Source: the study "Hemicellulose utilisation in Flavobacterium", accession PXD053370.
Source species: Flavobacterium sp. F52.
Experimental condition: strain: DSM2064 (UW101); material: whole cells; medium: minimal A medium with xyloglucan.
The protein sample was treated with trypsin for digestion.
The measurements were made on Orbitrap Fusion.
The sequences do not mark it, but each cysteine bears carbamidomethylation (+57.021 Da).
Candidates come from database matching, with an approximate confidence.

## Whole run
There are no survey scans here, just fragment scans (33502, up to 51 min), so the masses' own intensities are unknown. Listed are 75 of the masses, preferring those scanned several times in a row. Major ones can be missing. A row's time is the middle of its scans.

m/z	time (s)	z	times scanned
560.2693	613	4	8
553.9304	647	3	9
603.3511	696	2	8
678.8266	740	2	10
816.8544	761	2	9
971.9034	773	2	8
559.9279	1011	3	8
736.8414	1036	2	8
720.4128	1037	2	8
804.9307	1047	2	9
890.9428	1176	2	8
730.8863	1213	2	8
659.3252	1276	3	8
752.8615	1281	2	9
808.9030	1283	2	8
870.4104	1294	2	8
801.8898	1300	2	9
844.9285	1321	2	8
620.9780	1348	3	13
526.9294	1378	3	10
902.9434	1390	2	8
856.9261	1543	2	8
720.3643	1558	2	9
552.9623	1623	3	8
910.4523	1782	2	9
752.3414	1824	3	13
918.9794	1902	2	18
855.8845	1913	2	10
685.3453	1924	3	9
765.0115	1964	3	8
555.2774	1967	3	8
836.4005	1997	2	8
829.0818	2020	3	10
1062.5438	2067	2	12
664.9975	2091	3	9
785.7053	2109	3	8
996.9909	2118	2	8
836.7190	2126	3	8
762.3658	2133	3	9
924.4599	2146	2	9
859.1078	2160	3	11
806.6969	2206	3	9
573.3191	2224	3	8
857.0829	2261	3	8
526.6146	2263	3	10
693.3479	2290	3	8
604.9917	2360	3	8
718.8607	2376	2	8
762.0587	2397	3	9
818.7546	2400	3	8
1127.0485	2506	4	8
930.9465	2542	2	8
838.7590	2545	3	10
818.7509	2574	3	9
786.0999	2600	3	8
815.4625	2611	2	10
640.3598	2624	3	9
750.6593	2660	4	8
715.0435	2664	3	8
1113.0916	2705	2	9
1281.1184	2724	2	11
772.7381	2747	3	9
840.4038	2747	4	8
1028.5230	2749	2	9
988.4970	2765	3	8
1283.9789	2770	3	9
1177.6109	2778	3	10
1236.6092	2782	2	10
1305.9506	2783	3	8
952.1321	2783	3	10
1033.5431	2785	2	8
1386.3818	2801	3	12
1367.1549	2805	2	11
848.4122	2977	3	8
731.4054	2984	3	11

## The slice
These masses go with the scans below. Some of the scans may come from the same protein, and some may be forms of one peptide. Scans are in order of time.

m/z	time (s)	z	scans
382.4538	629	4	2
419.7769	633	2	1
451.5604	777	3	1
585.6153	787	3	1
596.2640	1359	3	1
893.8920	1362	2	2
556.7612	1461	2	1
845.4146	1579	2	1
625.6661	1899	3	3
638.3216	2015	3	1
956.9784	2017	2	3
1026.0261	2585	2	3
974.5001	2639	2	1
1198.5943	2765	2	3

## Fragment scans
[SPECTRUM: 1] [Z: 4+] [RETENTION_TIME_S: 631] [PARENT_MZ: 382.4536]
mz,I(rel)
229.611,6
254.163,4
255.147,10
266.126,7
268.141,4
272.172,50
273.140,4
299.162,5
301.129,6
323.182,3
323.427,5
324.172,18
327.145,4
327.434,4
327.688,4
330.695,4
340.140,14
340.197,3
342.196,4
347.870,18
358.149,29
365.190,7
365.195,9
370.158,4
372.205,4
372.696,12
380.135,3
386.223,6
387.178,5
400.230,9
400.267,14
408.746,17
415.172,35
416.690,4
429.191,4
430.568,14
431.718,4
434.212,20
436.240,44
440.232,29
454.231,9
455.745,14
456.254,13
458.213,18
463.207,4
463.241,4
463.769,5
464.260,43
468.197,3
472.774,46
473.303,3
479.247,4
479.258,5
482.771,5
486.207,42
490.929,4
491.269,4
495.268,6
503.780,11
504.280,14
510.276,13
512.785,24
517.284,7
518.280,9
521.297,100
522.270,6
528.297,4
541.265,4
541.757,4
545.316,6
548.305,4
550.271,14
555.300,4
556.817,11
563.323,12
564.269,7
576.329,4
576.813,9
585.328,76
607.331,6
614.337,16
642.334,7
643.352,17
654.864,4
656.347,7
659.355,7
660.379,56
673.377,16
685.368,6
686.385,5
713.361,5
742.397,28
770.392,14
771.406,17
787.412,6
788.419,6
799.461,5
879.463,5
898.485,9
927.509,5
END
Hits:
- GYHGAPQRPYKPR	probable
Peak labels: 272.172 y2 | 400.267 y3 | 563.323 y4 | 660.379 y5 | 330.695 y5++ | 408.746 y6++ | 472.774 y7++ | 521.297 y8++ | 347.870 y8+++ | 556.817 y9++ | 585.328 y10++ | 436.240 y11+++ | 327.434 y11++++ | 358.149 b3 | 415.172 b4 | 486.207 b5 | 434.212 b8++ | 564.269 b10++ | 255.147 y2-NH3 | 545.316 y4-H2O | 643.352 y5-NH3 | 799.461 y6-NH3 | 400.230 y6-NH3++ | 927.509 y7-NH3 | 464.260 y7-NH3++ | 512.785 y8-NH3++ | 548.305 y9-NH3++ | 576.813 y10-NH3++ | 340.140 b3-H2O | 468.197 b5-H2O | 387.178 a4 | 458.213 a5 | 266.126 internal-HGA | 301.129 internal-YH | 642.334 internal-PQRPY | 327.688 y11++++ M+1

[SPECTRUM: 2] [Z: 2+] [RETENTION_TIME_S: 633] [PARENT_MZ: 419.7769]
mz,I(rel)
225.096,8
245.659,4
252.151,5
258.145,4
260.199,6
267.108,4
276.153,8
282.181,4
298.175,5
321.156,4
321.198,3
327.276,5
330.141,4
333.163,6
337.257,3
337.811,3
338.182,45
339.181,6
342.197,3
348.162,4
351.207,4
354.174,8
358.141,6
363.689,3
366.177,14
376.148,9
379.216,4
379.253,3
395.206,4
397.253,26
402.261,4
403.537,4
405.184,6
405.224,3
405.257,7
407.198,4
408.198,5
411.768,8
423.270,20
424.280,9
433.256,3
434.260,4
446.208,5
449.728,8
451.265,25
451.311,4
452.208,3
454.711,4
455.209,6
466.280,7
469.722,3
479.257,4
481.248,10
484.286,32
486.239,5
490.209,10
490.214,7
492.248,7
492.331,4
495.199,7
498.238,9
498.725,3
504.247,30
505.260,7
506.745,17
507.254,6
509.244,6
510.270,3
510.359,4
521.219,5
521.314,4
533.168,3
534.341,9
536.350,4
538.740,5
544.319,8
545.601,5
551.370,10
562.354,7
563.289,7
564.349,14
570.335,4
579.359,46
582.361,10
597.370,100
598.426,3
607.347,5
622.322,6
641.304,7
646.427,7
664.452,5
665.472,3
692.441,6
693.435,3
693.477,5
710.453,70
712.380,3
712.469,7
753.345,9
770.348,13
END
Hits:
- KLISHIK	probable
Peak labels: 260.199 y2 | 397.253 y3 | 484.286 y4 | 597.370 y5 | 710.453 y6 | 579.359 b5 | 692.441 b6 | 466.280 y4-H2O | 337.257 b3-H2O | 327.276 a3 | 664.452 a6 | 338.182 internal-ISH | 451.265 internal-LISH

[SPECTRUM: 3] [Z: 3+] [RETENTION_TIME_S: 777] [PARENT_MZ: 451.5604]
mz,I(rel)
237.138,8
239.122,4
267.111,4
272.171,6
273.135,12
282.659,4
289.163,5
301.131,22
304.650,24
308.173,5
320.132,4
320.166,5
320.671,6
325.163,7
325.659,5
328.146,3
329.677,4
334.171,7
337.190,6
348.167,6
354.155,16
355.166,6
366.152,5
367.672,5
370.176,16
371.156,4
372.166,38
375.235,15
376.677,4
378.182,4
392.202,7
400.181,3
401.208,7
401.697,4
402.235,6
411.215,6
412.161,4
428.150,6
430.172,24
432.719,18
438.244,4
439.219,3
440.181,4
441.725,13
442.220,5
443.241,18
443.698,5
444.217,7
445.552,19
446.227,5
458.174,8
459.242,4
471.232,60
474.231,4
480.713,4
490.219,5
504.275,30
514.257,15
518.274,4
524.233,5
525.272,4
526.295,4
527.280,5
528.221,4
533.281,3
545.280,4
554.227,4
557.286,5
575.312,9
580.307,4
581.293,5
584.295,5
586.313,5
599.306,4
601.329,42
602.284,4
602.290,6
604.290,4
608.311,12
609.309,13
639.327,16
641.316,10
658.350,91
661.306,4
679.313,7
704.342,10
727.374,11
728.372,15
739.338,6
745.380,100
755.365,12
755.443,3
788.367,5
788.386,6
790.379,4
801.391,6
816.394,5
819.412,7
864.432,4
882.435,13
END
Hits:
- HYAVHSGPESLR	secure
Peak labels: 375.235 y3 | 504.275 y4 | 601.329 y5 | 658.350 y6 | 329.677 y6++ | 745.380 y7 | 882.435 y8 | 441.725 y8++ | 608.311 y11++ | 301.131 b2 | 372.166 b3 | 471.232 b4 | 304.650 b5++ | 348.167 b6++ | 376.677 b7++ | 584.295 y5-NH3 | 641.316 y6-NH3 | 320.671 y6-H2O++ | 727.374 y7-H2O | 864.432 y8-H2O | 432.719 y8-H2O++ | 599.306 y11-H2O++ | 354.155 b3-H2O | 367.672 b7-H2O++ | 480.713 b9-H2O++ | 524.233 b10-H2O++ | 273.135 a2 | 443.241 a4 | 445.552 parent-H2O+++ | 308.173 internal-AVH | 371.156 internal-SGPE

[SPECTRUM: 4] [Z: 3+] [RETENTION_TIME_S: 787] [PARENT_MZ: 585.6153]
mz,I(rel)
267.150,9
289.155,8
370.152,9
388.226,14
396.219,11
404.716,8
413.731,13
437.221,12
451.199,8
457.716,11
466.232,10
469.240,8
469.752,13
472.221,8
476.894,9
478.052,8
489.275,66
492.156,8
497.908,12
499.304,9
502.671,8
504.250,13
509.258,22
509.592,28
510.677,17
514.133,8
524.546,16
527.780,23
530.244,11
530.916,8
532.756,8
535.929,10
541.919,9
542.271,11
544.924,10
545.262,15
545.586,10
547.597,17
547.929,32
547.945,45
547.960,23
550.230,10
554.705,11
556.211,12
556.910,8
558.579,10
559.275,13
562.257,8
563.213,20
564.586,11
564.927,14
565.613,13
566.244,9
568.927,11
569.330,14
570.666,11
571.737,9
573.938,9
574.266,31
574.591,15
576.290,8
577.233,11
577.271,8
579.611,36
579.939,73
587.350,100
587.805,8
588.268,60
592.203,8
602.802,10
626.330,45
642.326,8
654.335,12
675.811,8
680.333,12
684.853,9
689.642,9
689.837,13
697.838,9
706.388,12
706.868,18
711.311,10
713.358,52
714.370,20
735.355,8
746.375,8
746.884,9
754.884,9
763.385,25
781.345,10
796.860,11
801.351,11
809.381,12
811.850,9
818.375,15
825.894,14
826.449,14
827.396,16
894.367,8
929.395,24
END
Hits:
- NDNNKDVELSHTVNR	secure
Peak labels: 289.155 y2 | 388.226 y3 | 489.275 y4 | 626.330 y5 | 713.358 y6 | 826.449 y7 | 413.731 y7++ | 527.780 y9++ | 763.385 y13++ | 509.258 y13+++ | 547.597 y14+++ | 929.395 b8 | 404.716 y7-H2O++ | 469.240 y8-H2O++ | 576.290 y10-H2O++ | 697.838 y12-NH3++ | 754.884 y13-NH3++ | 675.811 b12-NH3++ | 579.611 parent-H2O+++ | 579.939 parent-NH3+++ | 509.592 y13+++ M+1 | 547.929 y14+++ M+1

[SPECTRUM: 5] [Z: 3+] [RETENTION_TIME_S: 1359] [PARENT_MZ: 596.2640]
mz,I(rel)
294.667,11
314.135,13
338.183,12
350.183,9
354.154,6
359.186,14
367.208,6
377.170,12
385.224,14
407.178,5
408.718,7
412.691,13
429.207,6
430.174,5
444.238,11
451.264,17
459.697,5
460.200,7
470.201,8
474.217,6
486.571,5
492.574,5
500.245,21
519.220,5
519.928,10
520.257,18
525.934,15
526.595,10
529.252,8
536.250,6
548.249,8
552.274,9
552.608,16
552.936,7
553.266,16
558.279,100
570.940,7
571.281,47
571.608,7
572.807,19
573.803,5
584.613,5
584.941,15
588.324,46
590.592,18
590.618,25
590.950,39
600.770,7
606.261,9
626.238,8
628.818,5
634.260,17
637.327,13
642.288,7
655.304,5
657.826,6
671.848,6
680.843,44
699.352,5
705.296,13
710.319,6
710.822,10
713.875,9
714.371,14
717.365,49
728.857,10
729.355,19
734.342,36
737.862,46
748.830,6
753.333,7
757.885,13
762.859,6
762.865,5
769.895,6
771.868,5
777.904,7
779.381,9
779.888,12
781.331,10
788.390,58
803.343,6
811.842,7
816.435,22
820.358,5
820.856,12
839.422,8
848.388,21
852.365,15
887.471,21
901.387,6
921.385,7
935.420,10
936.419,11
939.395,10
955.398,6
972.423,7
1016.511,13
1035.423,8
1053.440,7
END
Hits:
- FGYHEFASNYADHTK	secure
Peak labels: 500.245 y4 | 571.281 y5 | 734.342 y6 | 848.388 y7 | 935.420 y8 | 710.319 y12++ | 820.358 y14++ | 634.260 b5 | 781.331 b6 | 852.365 b7 | 939.395 b8 | 470.201 b8++ | 1053.440 b9 | 367.208 y3-H2O | 553.266 y5-H2O | 459.697 y8-NH3++ | 921.385 b8-H2O | 1035.423 b9-H2O | 811.842 b14-H2O++ | 606.261 a5 | 753.333 a6 | 590.592 parent-NH3+++ | 430.174 internal-YHE | 710.822 y12++ M+1 | 936.419 y8 M+1
Likely interfering peptide: DPTNSEKEAVEHIYR (3+, m/z 596.62): 314.135 b3 | 338.183 y2 | 451.264 y3 | 588.324 y4 | 717.365 y5 | 816.435 y6 | 887.471 y7 | 901.387 b8 | 972.423 b9 | 1016.511 y8

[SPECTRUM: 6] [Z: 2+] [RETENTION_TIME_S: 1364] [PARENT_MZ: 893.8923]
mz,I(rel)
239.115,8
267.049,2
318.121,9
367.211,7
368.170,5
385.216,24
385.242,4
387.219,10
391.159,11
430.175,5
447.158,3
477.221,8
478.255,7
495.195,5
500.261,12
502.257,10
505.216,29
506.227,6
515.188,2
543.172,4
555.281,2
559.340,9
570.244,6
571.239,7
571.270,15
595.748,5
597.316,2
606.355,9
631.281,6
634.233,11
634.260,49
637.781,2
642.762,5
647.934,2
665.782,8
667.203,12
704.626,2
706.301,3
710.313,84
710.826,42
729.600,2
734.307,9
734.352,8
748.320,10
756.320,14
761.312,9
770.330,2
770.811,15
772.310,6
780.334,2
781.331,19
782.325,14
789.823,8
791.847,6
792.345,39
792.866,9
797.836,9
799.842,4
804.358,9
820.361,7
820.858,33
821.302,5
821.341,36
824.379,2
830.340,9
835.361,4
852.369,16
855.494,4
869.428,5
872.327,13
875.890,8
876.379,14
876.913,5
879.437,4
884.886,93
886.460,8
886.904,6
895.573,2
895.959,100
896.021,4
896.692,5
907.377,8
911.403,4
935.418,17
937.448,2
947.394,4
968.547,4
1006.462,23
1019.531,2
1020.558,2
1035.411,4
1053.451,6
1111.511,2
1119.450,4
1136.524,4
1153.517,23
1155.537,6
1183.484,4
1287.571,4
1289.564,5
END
The same neutral mass as scan 5, at another charge and at about the same time. The peaks in common include that scan's b5, b6, b7, b9, y6, y8, y12++ and y14++.
Hits:
- FGYHEFASNYADHTK	secure
Peak labels: 385.216 y3 | 734.352 y6 | 935.418 y8 | 1006.462 y9 | 1153.517 y10 | 710.313 y12++ | 791.847 y13++ | 820.361 y14++ | 505.216 b4 | 634.260 b5 | 781.331 b6 | 852.369 b7 | 1053.451 b9 | 770.330 b13++ | 820.858 b14++ | 367.211 y3-H2O | 761.312 b13-H2O++ | 477.221 a4 | 824.379 a7 | 884.886 parent-H2O++ | 430.175 internal-YHE

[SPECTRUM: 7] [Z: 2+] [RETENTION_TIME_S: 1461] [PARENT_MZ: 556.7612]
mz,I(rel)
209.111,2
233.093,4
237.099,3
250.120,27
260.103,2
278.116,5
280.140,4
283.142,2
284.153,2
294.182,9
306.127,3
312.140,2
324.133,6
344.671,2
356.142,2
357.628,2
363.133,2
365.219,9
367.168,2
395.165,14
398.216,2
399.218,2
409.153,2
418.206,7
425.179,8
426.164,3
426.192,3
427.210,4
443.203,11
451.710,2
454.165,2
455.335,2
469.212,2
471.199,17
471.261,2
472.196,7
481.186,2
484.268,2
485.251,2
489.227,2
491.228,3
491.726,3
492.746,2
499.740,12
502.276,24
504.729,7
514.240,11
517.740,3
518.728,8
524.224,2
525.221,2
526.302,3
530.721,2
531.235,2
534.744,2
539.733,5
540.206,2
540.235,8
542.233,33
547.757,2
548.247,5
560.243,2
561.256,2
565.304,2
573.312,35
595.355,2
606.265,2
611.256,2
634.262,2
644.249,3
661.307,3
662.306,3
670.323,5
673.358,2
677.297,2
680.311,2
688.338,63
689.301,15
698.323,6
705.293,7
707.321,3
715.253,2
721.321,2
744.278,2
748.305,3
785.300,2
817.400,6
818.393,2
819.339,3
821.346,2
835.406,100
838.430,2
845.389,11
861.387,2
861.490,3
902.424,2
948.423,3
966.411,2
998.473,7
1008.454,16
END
Hits:
- NYFDAHAFK	secure
Peak labels: 294.182 y2 | 365.219 y3 | 502.276 y4 | 573.312 y5 | 688.338 y6 | 344.671 y6++ | 835.406 y7 | 418.206 y7++ | 998.473 y8 | 499.740 y8++ | 278.116 b2 | 425.179 b3 | 540.206 b4 | 611.256 b5 | 748.305 b6 | 819.339 b7 | 966.411 b8 | 484.268 y4-H2O | 485.251 y4-NH3 | 670.323 y6-H2O | 817.400 y7-H2O | 818.393 y7-NH3 | 491.228 y8-NH3++ | 260.103 b2-H2O | 250.120 a2 | 547.757 parent-H2O++ | 548.247 parent-NH3++ | 280.140 internal-AHA | 395.165 internal-DAHA | 426.164 internal-YFD | 427.210 internal-AHAF | 471.199 internal-FDAH | 491.726 y8-NH3++ M+1

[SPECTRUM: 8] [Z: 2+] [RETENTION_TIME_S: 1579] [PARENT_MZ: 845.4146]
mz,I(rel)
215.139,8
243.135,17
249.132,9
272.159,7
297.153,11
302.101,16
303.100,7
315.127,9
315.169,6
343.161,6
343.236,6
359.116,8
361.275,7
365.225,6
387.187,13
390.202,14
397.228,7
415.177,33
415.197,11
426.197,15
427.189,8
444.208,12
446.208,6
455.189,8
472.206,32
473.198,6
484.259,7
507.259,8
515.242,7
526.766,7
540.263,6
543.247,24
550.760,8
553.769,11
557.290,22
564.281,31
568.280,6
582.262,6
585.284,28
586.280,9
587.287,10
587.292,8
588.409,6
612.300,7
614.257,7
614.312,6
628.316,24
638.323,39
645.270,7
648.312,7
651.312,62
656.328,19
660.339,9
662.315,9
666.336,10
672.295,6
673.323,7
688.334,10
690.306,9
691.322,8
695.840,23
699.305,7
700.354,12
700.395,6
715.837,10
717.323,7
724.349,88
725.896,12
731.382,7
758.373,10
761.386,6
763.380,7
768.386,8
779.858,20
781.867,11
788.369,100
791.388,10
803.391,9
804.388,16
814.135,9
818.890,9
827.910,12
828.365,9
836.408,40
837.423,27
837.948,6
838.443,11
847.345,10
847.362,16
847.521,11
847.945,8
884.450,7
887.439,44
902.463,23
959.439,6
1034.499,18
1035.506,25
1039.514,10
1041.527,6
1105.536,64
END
Hits:
- IEGDGIAFVHSGGTMAK	secure
Peak labels: 507.259 y5 | 564.281 y6 | 651.312 y7 | 788.369 y8 | 887.439 y9 | 1034.499 y10 | 1105.536 y11 | 638.323 y13++ | 695.840 y14++ | 724.349 y15++ | 243.135 b2 | 415.177 b4 | 472.206 b5 | 585.284 b6 | 656.328 b7 | 803.391 b8 | 902.463 b9 | 1039.514 b10 | 715.837 y15-NH3++ | 779.858 y16-H2O++ | 884.450 b9-H2O | 662.315 b14-H2O++ | 215.139 a2 | 272.159 a3 | 387.187 a4 | 444.208 a5 | 557.290 a6 | 836.408 parent-H2O++ | 343.161 internal-GDGI | 359.116 internal-EGDG

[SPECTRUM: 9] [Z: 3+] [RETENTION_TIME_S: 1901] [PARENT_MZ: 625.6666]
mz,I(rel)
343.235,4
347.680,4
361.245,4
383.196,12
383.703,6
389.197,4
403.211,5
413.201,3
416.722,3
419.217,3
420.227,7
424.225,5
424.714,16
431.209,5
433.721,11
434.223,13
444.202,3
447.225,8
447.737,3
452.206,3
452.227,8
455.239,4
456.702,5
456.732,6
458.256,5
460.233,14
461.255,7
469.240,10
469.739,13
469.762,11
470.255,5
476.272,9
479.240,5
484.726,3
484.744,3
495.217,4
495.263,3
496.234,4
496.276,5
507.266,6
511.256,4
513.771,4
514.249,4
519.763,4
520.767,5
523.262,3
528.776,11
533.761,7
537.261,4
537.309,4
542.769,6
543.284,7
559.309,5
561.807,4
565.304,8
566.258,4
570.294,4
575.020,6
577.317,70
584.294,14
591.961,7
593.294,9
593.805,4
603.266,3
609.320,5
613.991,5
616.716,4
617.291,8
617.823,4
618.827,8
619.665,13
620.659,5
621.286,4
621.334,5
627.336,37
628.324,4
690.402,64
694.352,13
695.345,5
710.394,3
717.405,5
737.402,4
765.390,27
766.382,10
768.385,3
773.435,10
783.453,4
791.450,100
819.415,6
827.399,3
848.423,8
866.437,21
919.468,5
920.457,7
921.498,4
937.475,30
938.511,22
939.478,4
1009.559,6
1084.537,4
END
Hits:
- AKDHLEATAFTITDTLK	secure
Peak labels: 361.245 y3 | 476.272 y4 | 577.317 y5 | 690.402 y6 | 791.450 y7 | 938.511 y8 | 469.762 y8++ | 1009.559 y9 | 452.227 b4 | 565.304 b5 | 694.352 b6 | 347.680 b6++ | 765.390 b7 | 383.196 b7++ | 866.437 b8 | 433.721 b8++ | 937.475 b9 | 469.240 b9++ | 1084.537 b10 | 542.769 b10++ | 593.294 b11++ | 343.235 y3-H2O | 458.256 y4-H2O | 559.309 y5-H2O | 773.435 y7-H2O | 921.498 y8-NH3 | 461.255 y8-NH3++ | 496.276 y9-H2O++ | 848.423 b8-H2O | 424.714 b8-H2O++ | 919.468 b9-H2O | 920.457 b9-NH3 | 460.233 b9-H2O++ | 533.761 b10-H2O++ | 584.294 b11-H2O++ | 619.665 parent-H2O+++ | 495.217 internal-DHLE

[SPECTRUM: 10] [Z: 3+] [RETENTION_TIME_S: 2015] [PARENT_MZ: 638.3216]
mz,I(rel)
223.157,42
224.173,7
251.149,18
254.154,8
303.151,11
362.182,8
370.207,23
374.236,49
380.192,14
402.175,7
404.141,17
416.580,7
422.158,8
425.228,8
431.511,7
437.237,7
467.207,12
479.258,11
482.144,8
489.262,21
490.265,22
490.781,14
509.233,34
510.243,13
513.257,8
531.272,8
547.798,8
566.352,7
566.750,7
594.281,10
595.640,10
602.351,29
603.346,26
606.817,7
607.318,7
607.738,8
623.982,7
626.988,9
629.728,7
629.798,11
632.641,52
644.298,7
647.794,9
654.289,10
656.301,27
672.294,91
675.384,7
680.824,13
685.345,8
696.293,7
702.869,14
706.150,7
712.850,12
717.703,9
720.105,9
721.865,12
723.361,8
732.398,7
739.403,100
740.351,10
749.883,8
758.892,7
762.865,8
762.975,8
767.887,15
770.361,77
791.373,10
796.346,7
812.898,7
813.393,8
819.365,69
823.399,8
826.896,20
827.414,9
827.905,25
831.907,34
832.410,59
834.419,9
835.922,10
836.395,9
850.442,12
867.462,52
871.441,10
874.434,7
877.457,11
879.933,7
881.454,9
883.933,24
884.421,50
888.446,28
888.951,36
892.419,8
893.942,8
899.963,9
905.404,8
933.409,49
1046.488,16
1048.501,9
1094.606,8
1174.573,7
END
Hits:
- HLEEYFNIQHIDLNK	secure
Peak labels: 374.236 y3 | 489.262 y4 | 602.351 y5 | 739.403 y6 | 370.207 y6++ | 867.462 y7 | 490.781 y8++ | 1094.606 y9 | 547.798 y9++ | 702.869 y11++ | 831.907 y13++ | 888.446 y14++ | 251.149 b2 | 380.192 b3 | 509.233 b4 | 672.294 b5 | 819.365 b6 | 933.409 b7 | 467.207 b7++ | 1046.488 b8 | 656.301 b10++ | 712.850 b11++ | 770.361 b12++ | 826.896 b13++ | 883.933 b14++ | 850.442 y7-NH3 | 425.228 y7-H2O++ | 823.399 y13-NH3++ | 879.933 y14-NH3++ | 362.182 b3-H2O | 654.289 b5-H2O | 647.794 b10-NH3++ | 223.157 a2 | 644.298 a5 | 791.373 a6 | 632.641 parent-NH3+++ | 479.258 internal-HIDL | 832.410 y13++ M+1 | 888.951 y14++ M+1

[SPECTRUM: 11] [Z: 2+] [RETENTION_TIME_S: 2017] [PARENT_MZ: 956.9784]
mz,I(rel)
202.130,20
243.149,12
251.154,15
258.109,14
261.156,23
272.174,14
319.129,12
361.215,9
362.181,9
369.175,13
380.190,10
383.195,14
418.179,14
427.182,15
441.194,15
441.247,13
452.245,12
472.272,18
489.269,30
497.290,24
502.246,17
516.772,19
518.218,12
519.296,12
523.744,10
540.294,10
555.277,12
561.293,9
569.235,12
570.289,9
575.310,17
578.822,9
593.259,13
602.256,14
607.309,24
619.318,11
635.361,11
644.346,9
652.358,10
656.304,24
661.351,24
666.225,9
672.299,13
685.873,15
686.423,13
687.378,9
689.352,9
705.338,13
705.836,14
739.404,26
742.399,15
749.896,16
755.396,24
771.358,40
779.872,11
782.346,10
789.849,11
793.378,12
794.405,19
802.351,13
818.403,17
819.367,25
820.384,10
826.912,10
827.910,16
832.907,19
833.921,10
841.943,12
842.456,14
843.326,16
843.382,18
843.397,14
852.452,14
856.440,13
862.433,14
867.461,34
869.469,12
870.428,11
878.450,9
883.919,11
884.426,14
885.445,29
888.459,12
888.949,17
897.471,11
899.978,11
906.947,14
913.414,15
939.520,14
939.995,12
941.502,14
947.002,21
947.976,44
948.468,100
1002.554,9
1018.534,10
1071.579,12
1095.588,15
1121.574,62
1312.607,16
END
The same neutral mass as scan 10, in a different charge state and at about the same time. The peaks in common include that scan's b6, b10++, b13++, b14++, y4, y6, y7 and y14++.
Hits:
- HLEEYFNIQHIDLNK	secure
Peak labels: 261.156 y2 | 489.269 y4 | 739.404 y6 | 867.461 y7 | 888.459 y14++ | 251.154 b2 | 380.190 b3 | 672.299 b5 | 819.367 b6 | 523.744 b8++ | 656.304 b10++ | 826.912 b13++ | 883.919 b14++ | 362.181 b3-H2O | 818.403 b13-NH3++ | 947.976 parent-H2O++ | 948.468 parent-NH3++ | 884.426 b14++ M+1

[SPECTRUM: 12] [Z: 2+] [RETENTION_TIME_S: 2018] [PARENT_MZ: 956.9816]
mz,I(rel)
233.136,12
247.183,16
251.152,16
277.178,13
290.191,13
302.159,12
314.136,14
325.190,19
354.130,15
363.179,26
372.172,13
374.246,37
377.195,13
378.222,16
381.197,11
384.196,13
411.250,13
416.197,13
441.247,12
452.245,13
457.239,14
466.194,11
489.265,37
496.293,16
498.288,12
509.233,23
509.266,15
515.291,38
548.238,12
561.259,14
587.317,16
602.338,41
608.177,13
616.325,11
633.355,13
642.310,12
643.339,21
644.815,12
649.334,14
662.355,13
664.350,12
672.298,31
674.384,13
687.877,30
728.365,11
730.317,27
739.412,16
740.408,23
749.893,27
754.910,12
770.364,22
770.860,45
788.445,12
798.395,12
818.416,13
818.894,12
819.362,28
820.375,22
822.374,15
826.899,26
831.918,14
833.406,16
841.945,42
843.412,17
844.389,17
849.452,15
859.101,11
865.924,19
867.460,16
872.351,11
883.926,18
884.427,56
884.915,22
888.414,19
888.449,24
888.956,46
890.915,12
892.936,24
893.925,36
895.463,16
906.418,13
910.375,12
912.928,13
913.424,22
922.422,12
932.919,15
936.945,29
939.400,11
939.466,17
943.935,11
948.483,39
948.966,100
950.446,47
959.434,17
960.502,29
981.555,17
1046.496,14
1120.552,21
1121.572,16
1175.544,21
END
Same neutral mass as scan 10, in a different charge state and at about the same time. Shared peaks include scan 10's b13++, b14++, y3, y4, y6, y7, y13++ and y14++.
Hits:
- HLEEYFNIQHIDLNK	secure
Peak labels: 374.246 y3 | 489.265 y4 | 739.412 y6 | 867.460 y7 | 831.918 y13++ | 888.449 y14++ | 251.152 b2 | 509.233 b4 | 672.298 b5 | 819.362 b6 | 1046.496 b8 | 770.364 b12++ | 826.899 b13++ | 883.926 b14++ | 849.452 y7-H2O | 233.136 b2-H2O | 948.483 parent-NH3++ | 888.956 y14++ M+1

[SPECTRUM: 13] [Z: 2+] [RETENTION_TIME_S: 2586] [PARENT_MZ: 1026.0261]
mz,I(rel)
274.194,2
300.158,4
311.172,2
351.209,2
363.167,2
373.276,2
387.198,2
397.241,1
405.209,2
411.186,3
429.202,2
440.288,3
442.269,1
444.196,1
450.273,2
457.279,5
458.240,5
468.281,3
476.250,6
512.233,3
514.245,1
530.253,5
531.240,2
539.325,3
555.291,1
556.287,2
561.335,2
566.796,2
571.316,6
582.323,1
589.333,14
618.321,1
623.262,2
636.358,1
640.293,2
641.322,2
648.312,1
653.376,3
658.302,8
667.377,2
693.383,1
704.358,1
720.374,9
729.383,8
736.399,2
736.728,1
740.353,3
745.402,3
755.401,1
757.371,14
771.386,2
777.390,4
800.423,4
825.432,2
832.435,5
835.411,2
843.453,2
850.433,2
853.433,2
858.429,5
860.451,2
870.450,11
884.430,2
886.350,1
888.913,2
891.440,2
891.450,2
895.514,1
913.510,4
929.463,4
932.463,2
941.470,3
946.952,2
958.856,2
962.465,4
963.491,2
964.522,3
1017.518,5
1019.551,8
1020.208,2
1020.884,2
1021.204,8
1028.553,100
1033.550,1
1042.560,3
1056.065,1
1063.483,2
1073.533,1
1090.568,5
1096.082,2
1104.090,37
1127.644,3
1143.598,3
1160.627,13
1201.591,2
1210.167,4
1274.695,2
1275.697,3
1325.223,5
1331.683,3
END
Hits:
- GIFSALMGNAGTVSQEDLLK	secure
Peak labels: 373.276 y3 | 745.402 y6 | 832.435 y7 | 1160.627 y11 | 1331.683 y13 | 405.209 b4 | 476.250 b5 | 589.333 b6 | 720.374 b7 | 777.390 b8 | 891.440 b9 | 962.465 b10 | 913.510 y8-H2O | 1143.598 y11-NH3 | 858.429 y17-H2O++ | 932.463 y18-NH3++ | 387.198 b4-H2O | 458.240 b5-H2O | 571.316 b6-H2O | 1201.591 b13-H2O | 561.335 a6 | 1017.518 parent-NH3++

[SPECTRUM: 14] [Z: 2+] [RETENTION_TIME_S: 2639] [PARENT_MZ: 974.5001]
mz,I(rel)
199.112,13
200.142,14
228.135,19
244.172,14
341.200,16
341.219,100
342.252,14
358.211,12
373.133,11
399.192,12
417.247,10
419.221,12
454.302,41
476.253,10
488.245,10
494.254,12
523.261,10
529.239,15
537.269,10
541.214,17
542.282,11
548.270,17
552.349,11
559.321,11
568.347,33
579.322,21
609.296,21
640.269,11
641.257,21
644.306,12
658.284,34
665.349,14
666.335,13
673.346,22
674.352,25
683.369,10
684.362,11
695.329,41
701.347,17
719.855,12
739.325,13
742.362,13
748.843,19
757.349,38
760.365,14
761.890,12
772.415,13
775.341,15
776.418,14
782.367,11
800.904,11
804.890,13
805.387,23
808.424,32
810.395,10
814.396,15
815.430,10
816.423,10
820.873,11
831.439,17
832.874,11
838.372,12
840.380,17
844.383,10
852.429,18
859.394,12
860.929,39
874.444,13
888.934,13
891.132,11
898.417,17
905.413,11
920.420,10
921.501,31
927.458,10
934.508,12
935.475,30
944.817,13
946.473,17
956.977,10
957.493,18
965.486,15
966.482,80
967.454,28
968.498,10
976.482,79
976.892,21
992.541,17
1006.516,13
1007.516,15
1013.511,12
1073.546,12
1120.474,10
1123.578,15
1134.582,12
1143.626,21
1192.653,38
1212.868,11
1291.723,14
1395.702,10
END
Hits:
- NILLNDMQAYVDSLNPK	probable
Peak labels: 358.211 y3 | 673.346 y6 | 772.415 y7 | 935.475 y8 | 1006.516 y9 | 1134.582 y10 | 860.929 y15++ | 228.135 b2 | 341.219 b3 | 454.302 b4 | 568.347 b5 | 683.369 b6 | 1013.511 b9 | 739.325 y13-NH3++ | 852.429 y15-NH3++ | 665.349 b6-H2O | 666.335 b6-NH3 | 200.142 a2 | 965.486 parent-H2O++ | 1007.516 y9 M+1
Likely interfering peptide: VWDQEVSIALLSAQFDK (2+, m/z 975.00): 529.239 b4 | 537.269 y4 | 658.284 b5 | 757.349 b6 | 808.424 y7 | 844.383 b7 | 921.501 y8 | 992.541 y9 | 1192.653 y11 | 1291.723 y12

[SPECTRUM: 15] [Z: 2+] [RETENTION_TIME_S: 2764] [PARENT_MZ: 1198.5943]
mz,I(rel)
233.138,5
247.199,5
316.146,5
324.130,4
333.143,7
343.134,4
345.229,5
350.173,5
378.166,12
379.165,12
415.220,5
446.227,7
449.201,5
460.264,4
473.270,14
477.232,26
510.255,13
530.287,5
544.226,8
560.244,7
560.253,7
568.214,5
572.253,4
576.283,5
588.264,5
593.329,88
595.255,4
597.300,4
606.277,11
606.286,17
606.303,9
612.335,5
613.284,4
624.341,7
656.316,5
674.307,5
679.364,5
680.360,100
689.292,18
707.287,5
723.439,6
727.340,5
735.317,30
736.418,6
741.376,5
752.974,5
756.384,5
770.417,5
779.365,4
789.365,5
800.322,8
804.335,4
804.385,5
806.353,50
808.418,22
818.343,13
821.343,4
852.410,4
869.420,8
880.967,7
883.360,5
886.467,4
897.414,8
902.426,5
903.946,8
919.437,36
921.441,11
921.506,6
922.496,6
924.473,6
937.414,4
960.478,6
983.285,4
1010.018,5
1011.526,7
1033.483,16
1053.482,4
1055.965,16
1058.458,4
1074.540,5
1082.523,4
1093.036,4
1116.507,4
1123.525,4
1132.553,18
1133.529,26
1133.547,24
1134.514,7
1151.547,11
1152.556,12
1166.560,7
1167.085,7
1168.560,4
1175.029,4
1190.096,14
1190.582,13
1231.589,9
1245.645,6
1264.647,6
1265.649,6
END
Hits:
- DVYVEEALNVLDDLQSPSYVK	secure
Peak labels: 593.329 y5 | 680.360 y6 | 808.418 y7 | 921.506 y8 | 1151.547 y10 | 576.283 y10++ | 1264.647 y11 | 960.478 y17++ | 1010.018 y18++ | 378.166 b3 | 477.232 b4 | 606.277 b5 | 735.317 b6 | 806.353 b7 | 919.437 b8 | 1033.483 b9 | 1132.553 b10 | 1245.645 b11 | 1133.547 y10-H2O | 1134.514 y10-NH3 | 588.264 b5-H2O | 350.173 a3 | 1190.096 parent-NH3++ | 1152.556 y10 M+1 | 1265.649 y11 M+1

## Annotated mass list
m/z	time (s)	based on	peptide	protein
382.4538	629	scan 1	GYHGAPQRPYKPR	-
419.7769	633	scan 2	KLISHIK	-
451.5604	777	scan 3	HYAVHSGPESLR	Beta-glucosidase (A0ABY0M756)
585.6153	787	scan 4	NDNNKDVELSHTVNR	-
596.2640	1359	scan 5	FGYHEFASNYADHTK	-
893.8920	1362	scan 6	FGYHEFASNYADHTK	-
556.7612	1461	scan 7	NYFDAHAFK	-
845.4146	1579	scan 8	IEGDGIAFVHSGGTMAK	-
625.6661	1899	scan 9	AKDHLEATAFTITDTLK	-
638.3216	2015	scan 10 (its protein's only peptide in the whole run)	HLEEYFNIQHIDLNK	Pheromone autoinducer 2 transporter (A0AAC9D153) (rests on one peptide)
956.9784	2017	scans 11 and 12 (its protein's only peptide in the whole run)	HLEEYFNIQHIDLNK	Pheromone autoinducer 2 transporter (A0AAC9D153) (rests on one peptide)
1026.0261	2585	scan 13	GIFSALMGNAGTVSQEDLLK	-
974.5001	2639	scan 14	NILLNDMQAYVDSLNPK	-
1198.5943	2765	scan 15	DVYVEEALNVLDDLQSPSYVK	-